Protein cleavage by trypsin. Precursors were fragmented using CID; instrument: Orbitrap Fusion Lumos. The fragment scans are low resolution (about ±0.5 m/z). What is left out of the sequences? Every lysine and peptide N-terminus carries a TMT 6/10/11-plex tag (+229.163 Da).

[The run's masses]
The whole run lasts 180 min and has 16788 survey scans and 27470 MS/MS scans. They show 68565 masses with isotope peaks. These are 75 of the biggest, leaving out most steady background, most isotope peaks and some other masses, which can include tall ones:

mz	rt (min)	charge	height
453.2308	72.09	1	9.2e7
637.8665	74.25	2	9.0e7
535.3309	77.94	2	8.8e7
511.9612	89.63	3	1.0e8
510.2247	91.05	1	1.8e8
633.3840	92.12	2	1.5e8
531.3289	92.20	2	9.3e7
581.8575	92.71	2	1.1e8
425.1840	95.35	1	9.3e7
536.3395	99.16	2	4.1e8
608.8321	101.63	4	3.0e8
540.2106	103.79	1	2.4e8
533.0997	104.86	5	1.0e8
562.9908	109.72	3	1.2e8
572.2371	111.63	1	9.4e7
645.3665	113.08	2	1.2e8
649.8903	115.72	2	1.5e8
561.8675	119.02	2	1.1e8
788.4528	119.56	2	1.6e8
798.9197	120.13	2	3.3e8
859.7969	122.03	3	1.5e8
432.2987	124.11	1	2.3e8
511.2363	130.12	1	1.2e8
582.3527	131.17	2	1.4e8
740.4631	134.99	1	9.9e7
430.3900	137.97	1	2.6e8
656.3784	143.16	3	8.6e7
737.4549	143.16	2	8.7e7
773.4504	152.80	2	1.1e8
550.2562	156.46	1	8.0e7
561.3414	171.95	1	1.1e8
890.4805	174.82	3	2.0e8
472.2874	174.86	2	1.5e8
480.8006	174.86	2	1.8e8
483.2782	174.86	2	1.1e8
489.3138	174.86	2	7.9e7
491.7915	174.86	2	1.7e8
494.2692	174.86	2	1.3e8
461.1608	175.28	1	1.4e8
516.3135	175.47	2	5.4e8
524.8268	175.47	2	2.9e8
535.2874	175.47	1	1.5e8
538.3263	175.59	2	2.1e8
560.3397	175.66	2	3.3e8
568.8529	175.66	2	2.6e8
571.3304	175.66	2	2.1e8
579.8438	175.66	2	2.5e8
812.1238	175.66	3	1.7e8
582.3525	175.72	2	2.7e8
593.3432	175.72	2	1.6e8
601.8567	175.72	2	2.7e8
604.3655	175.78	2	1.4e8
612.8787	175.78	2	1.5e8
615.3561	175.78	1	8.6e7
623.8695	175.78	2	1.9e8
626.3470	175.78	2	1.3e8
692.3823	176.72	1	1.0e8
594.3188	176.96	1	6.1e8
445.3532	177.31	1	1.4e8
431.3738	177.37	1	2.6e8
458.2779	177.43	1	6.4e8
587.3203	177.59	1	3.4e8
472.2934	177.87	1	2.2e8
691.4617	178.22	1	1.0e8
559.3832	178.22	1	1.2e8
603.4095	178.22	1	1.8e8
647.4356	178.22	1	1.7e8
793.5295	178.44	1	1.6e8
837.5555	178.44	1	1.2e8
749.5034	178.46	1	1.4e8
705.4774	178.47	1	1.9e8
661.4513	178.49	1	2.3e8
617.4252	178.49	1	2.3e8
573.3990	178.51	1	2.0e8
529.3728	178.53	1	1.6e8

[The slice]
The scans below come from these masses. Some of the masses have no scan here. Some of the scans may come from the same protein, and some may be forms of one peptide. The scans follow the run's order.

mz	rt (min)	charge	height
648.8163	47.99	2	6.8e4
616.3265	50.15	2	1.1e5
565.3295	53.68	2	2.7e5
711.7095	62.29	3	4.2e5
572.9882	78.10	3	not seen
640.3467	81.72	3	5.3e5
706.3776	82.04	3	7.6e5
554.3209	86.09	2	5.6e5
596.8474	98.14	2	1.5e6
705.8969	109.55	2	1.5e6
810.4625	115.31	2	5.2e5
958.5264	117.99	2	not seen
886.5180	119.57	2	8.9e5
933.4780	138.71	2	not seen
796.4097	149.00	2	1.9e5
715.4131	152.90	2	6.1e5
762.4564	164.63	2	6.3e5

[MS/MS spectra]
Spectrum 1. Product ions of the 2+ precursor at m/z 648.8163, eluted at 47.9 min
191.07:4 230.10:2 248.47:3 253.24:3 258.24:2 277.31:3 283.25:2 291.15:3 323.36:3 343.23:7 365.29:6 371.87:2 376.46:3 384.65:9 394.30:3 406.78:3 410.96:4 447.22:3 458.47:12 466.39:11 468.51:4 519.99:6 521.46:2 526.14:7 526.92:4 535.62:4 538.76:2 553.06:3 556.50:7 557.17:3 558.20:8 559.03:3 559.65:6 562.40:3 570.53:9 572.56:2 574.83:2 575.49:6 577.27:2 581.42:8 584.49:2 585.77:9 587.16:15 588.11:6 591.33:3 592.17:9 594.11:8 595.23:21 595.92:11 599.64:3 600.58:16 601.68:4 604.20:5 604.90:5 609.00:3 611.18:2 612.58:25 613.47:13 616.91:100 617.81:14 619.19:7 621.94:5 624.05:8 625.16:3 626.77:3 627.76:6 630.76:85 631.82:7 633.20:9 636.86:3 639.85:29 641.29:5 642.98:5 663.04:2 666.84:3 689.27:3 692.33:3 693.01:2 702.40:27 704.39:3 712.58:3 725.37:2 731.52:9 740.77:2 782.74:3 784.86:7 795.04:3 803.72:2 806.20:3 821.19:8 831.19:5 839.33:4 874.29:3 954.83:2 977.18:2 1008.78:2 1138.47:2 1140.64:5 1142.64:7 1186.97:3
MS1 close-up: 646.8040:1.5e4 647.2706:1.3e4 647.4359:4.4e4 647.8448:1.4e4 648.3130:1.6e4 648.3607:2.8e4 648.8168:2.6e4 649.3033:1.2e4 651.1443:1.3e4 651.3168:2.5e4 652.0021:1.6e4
Annotation:
466.39,y3
595.23,y4
839.33,y6
343.23,b1
458.47,b2
587.16,b3
702.40,b4
577.27,y4-18
692.33,y5-18
639.85,precursor-18^2+
588.11,b3 isotope
Putative peptide: LDEDEQYR
ID confidence: good

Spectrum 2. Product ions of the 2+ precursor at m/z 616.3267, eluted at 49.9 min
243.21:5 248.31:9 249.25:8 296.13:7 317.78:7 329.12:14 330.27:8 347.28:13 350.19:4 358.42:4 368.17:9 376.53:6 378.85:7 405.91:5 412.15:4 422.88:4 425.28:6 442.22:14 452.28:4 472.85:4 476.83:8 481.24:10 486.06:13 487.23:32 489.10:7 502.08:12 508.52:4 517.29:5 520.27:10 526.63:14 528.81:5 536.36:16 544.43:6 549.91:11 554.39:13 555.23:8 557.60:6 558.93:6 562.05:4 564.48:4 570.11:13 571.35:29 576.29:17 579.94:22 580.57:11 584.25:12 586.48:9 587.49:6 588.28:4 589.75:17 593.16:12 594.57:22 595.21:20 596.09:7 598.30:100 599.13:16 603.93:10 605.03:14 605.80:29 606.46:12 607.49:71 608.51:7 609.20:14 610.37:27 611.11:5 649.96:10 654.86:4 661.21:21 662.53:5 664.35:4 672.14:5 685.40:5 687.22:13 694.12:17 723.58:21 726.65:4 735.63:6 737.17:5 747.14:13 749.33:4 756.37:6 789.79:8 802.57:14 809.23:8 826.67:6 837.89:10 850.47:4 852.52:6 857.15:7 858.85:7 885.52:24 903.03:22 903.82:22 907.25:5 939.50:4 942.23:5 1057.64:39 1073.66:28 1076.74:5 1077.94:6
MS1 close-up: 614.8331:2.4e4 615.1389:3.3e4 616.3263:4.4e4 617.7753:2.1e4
Annotation:
347.28,y3
661.21,y6
442.22,b2
571.35,b3
685.40,b4
756.37,b5
885.52,b6
1057.64,b8
329.12,b1 or y3-18
607.49,precursor-18^2+
Putative peptide: VLENAEGDR
ID confidence: firm

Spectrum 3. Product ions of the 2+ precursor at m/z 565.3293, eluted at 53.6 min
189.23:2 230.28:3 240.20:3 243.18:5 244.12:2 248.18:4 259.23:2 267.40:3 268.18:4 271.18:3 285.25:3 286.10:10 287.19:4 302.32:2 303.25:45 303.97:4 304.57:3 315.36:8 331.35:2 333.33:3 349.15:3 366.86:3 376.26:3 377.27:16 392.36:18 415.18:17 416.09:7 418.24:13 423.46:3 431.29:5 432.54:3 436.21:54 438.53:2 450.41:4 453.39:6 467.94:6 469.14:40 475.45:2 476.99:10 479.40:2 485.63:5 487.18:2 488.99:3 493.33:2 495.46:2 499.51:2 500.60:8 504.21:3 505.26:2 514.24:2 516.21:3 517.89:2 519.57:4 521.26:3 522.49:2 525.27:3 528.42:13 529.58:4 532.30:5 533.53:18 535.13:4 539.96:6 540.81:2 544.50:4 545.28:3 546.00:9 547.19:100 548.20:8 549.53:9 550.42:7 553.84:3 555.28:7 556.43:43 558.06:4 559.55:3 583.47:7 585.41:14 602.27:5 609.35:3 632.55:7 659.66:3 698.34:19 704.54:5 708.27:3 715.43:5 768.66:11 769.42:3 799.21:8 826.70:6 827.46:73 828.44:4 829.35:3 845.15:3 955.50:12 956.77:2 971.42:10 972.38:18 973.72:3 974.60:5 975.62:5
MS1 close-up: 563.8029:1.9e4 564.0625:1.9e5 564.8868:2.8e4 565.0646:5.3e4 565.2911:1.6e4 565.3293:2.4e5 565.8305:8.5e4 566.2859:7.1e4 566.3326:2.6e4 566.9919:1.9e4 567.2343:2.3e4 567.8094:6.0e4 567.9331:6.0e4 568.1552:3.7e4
Annotation:
303.25,y2
602.27,y5
715.43,y6
415.18,b2
528.42,b3
585.41,b4
698.34,b5
827.46,b6
955.50,b7
286.10,y2-17
259.23,a1
556.43,precursor-18^2+
416.09,b2 isotope
529.58,b3 isotope
828.44,b6 isotope
Putative peptide: GQIGLEQR
ID confidence: firm

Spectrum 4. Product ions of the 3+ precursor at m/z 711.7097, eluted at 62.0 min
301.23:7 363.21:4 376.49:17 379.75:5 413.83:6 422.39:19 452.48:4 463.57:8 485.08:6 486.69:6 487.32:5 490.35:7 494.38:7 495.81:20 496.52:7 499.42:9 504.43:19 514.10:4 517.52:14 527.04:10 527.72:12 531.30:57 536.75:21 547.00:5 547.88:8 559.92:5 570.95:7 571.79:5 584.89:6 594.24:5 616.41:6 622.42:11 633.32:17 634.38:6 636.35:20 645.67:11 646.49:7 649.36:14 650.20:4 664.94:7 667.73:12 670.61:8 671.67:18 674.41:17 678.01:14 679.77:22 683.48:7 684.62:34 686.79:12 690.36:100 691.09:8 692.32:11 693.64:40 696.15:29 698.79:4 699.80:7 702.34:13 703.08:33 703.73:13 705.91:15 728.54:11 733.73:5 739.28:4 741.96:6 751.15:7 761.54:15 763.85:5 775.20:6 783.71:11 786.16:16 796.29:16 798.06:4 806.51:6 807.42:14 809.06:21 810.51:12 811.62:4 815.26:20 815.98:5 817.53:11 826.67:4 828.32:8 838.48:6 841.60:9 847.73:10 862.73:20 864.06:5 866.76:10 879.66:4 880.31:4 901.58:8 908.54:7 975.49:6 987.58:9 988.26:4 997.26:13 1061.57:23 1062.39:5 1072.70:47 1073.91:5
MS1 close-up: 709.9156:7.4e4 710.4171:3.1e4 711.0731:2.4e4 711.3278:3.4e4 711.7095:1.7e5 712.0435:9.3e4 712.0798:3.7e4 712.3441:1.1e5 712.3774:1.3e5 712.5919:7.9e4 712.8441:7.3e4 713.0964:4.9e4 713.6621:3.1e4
Annotation:
376.49,y1
504.43,y2
633.32,y3
761.54,y4
1072.70,y7
536.75,y7^2+
674.41,y10^2+
649.36,b3
422.39,b5^2+
1061.57,b7
531.30,b7^2+
636.35,b9^2+
686.79,b10^2+
678.01,b10-18^2+
495.81,b6^2+ or y11^3+
862.73,y5 or y13-17^2+
705.91,precursor-18^3+
634.38,y3 isotope
650.20,b3 isotope
1062.39,b7 isotope
Putative peptide: YQQHGM[Oxidation]APLTQEQK
ID confidence: firm

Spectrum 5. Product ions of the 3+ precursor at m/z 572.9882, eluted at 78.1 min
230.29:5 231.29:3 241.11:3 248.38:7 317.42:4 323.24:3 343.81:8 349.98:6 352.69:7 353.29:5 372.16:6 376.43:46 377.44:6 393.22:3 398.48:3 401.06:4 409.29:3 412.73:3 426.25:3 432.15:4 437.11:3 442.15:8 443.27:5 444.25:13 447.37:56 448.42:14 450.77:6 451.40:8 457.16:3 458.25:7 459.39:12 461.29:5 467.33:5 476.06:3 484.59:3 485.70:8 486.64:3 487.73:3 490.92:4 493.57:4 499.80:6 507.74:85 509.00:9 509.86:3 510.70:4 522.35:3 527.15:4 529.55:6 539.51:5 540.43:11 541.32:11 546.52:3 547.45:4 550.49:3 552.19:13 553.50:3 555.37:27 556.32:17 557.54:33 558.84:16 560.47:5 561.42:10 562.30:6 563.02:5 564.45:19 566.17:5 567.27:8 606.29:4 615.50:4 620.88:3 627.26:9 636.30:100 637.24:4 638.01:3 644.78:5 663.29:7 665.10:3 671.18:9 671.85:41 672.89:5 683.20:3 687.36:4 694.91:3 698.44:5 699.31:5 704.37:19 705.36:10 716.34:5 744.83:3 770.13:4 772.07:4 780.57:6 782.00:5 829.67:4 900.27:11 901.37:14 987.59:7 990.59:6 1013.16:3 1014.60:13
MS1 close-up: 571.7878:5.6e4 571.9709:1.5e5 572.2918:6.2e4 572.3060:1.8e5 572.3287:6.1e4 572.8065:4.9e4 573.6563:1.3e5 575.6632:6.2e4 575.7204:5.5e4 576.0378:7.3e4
Annotation:
376.43,y1
447.37,y2
704.37,y4
459.39,b3
627.26,b5
698.44,b6
900.27,b8
507.74,b9^2+
636.30,b11^2+
671.18,b12^2+ or y11-18^2+
377.44,y1 isotope
448.42,y2 isotope
705.36,y4 isotope
Putative peptide: GATPAASDIQEAK
ID confidence: firm

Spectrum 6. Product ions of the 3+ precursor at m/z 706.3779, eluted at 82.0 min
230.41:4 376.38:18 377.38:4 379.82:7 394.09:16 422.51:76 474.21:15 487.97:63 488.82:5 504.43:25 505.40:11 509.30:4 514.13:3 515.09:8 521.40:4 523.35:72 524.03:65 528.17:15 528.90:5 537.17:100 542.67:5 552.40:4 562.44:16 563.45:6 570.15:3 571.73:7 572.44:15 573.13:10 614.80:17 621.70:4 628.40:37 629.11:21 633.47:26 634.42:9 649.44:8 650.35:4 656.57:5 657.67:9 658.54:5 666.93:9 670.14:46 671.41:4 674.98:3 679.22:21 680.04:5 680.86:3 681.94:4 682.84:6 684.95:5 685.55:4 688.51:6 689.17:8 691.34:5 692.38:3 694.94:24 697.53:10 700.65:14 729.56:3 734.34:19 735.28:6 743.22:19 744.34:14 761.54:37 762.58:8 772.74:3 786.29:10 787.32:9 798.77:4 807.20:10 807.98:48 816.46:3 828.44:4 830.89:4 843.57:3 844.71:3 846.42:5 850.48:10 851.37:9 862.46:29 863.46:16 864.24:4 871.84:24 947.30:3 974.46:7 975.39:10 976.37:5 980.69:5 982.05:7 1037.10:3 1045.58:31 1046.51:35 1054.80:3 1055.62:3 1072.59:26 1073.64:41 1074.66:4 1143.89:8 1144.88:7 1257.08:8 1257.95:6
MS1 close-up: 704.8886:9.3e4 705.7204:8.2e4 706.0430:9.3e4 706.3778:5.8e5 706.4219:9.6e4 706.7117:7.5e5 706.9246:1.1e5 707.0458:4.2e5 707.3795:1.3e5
Compared with scan 4, this peptide measures about 16.00 Da lighter. The peaks in common include that scan's b3, b5^2+, y1, y2, y3, y4, y7 and y7^2+. Shifted by that mass, divided by the ion's charge: that scan's b7 to 1045.58, b7^2+ to 523.35, b9^2+ to 628.40, b10^2+ to 679.22.
Annotation:
376.38,y1
504.43,y2
633.47,y3
761.54,y4
1072.59,y7
537.17,y7^2+
521.40,b2
649.44,b3
394.09,b4^2+
843.57,b5
422.51,b5^2+
974.46,b6
487.97,b6^2+
1045.58,b7
523.35,b7^2+
628.40,b9^2+
679.22,b10^2+
743.22,b11^2+
871.84,b13^2+
657.67,y10-18^2+
670.14,b10-18^2+
862.46,y5 or b13-18^2+
700.65,precursor-18^3+
377.38,y1 isotope
505.40,y2 isotope
634.42,y3 isotope
650.35,b3 isotope
762.58,y4 isotope
Putative peptide: YQQHGMAPLTQEQK
ID confidence: firm

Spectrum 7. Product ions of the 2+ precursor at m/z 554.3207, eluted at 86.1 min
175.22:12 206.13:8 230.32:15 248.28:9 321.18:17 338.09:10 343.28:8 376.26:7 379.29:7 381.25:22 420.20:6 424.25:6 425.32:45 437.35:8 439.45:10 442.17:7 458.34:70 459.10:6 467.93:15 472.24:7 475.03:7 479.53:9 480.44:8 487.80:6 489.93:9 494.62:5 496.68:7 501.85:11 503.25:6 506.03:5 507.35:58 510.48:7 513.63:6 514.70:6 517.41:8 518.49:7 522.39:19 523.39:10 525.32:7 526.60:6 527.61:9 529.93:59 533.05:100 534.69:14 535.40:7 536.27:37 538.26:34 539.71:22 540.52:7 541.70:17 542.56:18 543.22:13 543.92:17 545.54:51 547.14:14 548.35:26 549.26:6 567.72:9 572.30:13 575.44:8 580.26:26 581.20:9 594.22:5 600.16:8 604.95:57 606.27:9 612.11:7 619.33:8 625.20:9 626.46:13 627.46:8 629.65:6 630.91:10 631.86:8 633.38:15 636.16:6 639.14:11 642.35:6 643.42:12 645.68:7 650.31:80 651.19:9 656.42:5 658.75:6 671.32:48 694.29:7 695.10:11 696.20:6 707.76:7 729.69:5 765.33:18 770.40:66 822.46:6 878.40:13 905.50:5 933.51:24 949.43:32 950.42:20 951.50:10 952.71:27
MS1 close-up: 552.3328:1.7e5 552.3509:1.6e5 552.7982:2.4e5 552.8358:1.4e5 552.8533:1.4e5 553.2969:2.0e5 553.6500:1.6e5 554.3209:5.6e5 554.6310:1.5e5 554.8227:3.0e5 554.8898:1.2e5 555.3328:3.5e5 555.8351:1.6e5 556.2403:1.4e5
Annotation:
175.22,y1
338.09,y2
437.35,y3
536.27,y4
650.31,y5
765.33,y6
343.28,b1
458.34,b2
572.30,b3
671.32,b4
770.40,b5
933.51,b6
420.20,y3-17
905.50,a6
545.54,precursor-18^2+
651.19,y5 isotope
Putative peptide: LDNVVYR
ID confidence: firm

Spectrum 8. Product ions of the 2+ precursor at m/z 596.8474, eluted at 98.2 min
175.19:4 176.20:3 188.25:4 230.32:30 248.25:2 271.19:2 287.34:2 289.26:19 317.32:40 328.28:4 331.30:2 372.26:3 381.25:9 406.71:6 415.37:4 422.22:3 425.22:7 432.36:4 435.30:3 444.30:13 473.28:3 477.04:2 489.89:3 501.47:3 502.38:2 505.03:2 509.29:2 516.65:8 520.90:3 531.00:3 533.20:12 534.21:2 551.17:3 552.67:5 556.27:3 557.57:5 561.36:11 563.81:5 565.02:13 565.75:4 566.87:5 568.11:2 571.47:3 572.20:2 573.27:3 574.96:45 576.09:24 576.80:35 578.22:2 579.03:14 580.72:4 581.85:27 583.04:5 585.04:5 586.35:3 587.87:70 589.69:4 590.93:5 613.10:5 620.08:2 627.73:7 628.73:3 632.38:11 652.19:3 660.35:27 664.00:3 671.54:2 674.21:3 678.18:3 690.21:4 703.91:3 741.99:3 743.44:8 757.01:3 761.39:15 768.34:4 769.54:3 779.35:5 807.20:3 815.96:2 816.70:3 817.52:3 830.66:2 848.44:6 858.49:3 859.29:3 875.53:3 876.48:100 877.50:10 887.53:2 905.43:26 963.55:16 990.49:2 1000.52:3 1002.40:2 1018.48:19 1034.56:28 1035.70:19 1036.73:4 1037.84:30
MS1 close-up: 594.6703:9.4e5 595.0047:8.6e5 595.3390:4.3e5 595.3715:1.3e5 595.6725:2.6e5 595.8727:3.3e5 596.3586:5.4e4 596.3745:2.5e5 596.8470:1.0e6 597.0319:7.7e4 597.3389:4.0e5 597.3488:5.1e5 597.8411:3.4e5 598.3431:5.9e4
Annotation:
175.19,y1
632.38,y6
779.35,y7
876.48,y8
561.36,b3
660.35,b4
761.39,b5
848.44,b6
905.43,b7
1018.48,b8
381.25,y7-18^2+
858.49,y8-18
743.44,b5-18
887.53,b7-18
1000.52,b8-18
289.26,a1
533.20,y5 or a3
587.87,precursor-18^2+
877.50,y8 isotope
Putative peptide: SPFVTSGIR
ID confidence: firm

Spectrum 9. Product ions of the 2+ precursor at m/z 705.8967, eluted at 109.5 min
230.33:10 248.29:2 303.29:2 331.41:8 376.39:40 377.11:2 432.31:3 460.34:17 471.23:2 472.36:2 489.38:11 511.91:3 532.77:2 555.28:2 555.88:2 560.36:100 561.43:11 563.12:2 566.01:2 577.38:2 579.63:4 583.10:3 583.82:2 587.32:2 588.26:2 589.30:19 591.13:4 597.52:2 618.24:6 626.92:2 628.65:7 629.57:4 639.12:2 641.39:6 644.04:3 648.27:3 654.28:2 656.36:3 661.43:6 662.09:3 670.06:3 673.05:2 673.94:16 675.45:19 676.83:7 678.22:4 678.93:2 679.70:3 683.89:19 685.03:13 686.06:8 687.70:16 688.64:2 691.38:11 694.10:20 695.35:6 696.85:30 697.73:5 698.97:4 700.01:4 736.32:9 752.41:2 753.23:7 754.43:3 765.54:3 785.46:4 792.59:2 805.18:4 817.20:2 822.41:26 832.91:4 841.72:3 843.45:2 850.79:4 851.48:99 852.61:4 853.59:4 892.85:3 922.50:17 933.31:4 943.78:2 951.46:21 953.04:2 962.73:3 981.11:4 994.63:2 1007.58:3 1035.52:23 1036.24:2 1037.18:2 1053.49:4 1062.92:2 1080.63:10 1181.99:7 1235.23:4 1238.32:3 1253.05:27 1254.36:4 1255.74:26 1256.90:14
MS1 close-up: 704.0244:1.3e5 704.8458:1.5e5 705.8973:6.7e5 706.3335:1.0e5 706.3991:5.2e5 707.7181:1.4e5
Annotation:
376.39,y1
489.38,y2
560.36,y3
675.45,y4
822.41,y5
951.46,y6
1080.63,y7
460.34,b2
589.30,b3
736.32,b4
851.48,b5
922.50,b6
1035.52,b7
303.29,a1
432.31,a2
696.85,precursor-18^2+
852.61,b5 isotope
Putative peptide: TEEFDAIK
ID confidence: firm

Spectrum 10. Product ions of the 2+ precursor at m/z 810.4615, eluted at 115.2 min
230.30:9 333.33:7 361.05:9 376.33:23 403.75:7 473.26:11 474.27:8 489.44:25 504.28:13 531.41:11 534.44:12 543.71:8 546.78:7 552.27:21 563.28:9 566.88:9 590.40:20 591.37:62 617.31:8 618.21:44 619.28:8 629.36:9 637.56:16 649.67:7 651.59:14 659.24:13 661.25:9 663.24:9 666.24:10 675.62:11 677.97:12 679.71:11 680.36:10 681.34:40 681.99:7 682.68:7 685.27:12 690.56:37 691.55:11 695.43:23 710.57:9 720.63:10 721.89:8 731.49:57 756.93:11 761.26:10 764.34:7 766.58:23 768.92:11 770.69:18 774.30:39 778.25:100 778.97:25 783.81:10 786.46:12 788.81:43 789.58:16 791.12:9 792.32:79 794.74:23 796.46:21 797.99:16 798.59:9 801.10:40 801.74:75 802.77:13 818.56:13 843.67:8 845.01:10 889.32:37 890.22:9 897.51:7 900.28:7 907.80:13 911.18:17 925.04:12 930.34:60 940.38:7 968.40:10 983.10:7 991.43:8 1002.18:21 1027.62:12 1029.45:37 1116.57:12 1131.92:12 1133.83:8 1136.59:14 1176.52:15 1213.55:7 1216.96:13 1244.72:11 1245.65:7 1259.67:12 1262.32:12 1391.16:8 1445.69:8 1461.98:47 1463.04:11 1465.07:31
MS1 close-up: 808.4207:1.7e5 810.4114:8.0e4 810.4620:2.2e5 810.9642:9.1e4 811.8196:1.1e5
Annotation:
376.33,y1
504.28,y2
591.37,y3
690.56,y4
818.56,y5
889.32,y6
1259.67,y9
361.05,b1
489.44,b2
618.21,b3
731.49,b4
930.34,b6
1029.45,b7
1116.57,b8
1244.72,b9
333.33,a1
590.40,a3
801.74,precursor-18^2+
619.28,b3 isotope
691.55,y4 isotope
890.22,y6 isotope
1245.65,b9 isotope
Putative peptide: MQELAQVSQK
ID confidence: firm

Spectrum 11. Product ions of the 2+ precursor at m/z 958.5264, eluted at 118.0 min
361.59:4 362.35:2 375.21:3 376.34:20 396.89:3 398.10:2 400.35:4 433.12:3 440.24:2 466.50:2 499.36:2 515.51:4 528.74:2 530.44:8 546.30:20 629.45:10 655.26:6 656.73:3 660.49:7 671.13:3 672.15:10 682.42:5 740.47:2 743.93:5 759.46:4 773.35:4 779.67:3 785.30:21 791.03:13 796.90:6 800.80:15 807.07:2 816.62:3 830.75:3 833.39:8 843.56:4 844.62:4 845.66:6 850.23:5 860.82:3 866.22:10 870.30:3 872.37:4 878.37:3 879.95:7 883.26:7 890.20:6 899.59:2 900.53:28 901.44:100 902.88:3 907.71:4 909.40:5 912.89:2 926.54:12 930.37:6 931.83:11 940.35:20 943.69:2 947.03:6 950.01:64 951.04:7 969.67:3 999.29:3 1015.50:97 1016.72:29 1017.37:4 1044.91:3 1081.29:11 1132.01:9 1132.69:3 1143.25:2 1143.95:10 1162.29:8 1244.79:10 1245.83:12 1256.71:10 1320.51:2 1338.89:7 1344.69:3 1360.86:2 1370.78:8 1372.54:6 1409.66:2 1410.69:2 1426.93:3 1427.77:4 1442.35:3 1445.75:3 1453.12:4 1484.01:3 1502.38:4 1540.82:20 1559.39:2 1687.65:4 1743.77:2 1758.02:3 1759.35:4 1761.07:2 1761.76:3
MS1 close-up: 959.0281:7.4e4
Annotation:
376.34,y1
546.30,y3
660.49,y4
844.62,y6
901.44,y7
1244.79,y10
672.15,b5
785.30,b6
900.53,b7
1015.50,b8
1256.71,b11
1370.78,b12
1540.82,b14
1426.93,y12-18
655.26,b5-17
1409.66,b13-18
515.51,a4
950.01,precursor-18^2+
Putative peptide: ANGAEIDDGAINGIK
ID confidence: firm

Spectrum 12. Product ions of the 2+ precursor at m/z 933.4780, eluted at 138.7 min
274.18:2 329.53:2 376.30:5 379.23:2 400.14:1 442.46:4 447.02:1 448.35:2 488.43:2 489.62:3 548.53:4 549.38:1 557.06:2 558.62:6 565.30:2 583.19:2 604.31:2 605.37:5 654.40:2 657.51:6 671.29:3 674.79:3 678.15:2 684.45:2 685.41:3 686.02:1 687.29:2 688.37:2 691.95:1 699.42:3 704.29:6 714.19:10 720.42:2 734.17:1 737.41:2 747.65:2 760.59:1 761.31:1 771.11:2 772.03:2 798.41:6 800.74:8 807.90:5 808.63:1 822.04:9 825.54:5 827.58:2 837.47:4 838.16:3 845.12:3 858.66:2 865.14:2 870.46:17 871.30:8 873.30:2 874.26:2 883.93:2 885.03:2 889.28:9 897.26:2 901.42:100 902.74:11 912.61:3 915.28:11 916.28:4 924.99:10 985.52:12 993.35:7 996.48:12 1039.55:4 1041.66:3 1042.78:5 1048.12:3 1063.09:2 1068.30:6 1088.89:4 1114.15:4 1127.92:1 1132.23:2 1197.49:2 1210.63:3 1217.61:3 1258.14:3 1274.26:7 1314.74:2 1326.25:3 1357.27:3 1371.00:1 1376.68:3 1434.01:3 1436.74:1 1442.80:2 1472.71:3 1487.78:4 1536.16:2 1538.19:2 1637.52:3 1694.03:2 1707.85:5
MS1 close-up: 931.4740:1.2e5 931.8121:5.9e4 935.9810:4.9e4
Annotation:
714.19,y6
870.46,y8
985.52,y9
442.46,b2
605.37,b3
996.48,b6
871.30,y8 isotope
Putative peptide: VLYEM[Oxidation]DGVPEELAR
ID confidence: firm

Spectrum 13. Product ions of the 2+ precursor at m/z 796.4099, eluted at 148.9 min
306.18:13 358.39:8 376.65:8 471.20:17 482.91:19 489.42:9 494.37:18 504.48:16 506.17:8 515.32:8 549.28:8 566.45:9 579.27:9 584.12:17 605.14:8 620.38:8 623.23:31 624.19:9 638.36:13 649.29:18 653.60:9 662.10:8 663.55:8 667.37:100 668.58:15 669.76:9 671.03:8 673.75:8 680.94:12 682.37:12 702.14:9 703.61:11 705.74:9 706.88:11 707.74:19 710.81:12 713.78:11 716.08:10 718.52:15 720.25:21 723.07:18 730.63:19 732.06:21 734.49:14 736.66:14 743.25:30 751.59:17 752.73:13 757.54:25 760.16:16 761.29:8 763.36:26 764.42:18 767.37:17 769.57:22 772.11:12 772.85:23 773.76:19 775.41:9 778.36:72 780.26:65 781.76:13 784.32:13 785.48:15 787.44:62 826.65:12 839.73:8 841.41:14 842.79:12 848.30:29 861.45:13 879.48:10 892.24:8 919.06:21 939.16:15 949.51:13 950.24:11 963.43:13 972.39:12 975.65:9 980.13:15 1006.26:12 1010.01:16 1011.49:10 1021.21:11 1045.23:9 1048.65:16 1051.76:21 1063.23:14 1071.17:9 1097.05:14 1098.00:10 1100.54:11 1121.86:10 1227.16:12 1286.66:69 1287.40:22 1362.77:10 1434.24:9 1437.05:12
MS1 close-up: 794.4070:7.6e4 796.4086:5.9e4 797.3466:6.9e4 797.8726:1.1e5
Annotation:
306.18,y2
620.38,y5
376.65,y6^2+
879.48,y7
358.39,b1
471.20,b2
841.41,b5
972.39,b6
1100.54,b7
1286.66,b9
566.45,b3-18
787.44,precursor-18^2+
Putative peptide: QLLEQMQADMR
ID confidence: firm

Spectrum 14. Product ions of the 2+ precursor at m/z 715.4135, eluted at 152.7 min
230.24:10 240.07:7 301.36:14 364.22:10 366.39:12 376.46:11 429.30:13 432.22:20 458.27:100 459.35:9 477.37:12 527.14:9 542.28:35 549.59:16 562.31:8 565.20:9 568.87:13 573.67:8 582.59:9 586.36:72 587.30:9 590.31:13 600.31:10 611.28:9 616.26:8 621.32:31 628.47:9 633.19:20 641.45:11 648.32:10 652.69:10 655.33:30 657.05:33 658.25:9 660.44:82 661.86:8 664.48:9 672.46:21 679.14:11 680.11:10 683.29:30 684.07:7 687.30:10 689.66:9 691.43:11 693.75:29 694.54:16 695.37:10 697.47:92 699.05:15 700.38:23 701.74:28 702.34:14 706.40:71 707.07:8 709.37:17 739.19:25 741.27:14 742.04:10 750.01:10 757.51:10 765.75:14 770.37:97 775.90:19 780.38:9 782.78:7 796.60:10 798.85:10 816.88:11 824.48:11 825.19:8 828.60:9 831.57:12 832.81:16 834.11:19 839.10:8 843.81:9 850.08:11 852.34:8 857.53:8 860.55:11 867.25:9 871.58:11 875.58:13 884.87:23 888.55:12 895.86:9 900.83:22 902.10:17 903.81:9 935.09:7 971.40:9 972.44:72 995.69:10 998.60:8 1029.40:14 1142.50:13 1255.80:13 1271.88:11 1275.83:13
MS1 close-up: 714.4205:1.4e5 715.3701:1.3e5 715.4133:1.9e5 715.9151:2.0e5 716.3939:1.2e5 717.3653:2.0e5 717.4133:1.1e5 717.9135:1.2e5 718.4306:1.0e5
Annotation:
458.27,y4
660.44,y6
888.55,y8
429.30,b2
542.28,b3
655.33,b4
770.37,b5
972.44,b7
1029.40,b8
1142.50,b9
706.40,precursor-18^2+
707.07,precursor-17^2+
459.35,y4 isotope
Putative peptide: AQLLDSDGLLR
ID confidence: firm

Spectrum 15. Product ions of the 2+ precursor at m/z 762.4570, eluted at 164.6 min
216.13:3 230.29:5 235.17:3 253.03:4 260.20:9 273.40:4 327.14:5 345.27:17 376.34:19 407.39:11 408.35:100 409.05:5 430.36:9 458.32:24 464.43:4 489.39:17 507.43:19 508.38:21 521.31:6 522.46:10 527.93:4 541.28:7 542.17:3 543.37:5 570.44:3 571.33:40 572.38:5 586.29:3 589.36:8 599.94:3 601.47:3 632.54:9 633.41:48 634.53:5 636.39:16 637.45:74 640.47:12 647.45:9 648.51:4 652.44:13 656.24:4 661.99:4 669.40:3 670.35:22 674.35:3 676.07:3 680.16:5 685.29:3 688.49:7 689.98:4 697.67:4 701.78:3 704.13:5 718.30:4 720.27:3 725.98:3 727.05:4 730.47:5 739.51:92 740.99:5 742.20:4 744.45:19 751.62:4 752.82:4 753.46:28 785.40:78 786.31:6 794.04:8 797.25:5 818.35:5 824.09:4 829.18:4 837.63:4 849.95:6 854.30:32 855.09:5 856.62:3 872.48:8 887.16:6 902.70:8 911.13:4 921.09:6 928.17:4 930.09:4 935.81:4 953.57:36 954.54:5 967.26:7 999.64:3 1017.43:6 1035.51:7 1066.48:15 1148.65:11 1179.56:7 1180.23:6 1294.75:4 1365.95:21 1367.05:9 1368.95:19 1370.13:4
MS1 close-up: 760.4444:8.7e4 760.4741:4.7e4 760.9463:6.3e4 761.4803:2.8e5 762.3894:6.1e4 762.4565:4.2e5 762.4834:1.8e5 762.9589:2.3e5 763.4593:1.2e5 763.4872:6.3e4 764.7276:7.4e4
Annotation:
376.34,y1
489.39,y2
652.44,y3
739.51,y4
854.30,y5
953.57,y6
345.27,b1
458.32,b2
571.33,b3
670.35,b4
785.40,b5
872.48,b6
1035.51,b7
1148.65,b8
430.36,a2
543.37,a3
753.46,precursor-18^2+
572.38,b3 isotope
786.31,b5 isotope
954.54,y6 isotope
Putative peptide: DLIVDSYIK
ID confidence: firm

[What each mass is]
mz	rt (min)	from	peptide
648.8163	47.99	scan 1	LDEDEQYR
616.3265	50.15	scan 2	VLENAEGDR
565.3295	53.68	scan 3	GQIGLEQR
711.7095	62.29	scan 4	YQQHGM[Oxidation]APLTQEQK
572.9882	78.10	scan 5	GATPAASDIQEAK
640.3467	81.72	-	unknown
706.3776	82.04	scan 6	YQQHGMAPLTQEQK
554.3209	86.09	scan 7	LDNVVYR
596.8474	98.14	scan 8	SPFVTSGIR
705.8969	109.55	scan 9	TEEFDAIK
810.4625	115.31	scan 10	MQELAQVSQK
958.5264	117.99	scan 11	ANGAEIDDGAINGIK
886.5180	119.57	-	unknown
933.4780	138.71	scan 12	VLYEM[Oxidation]DGVPEELAR
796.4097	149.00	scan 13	QLLEQMQADMR
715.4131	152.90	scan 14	AQLLDSDGLLR
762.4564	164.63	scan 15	DLIVDSYIK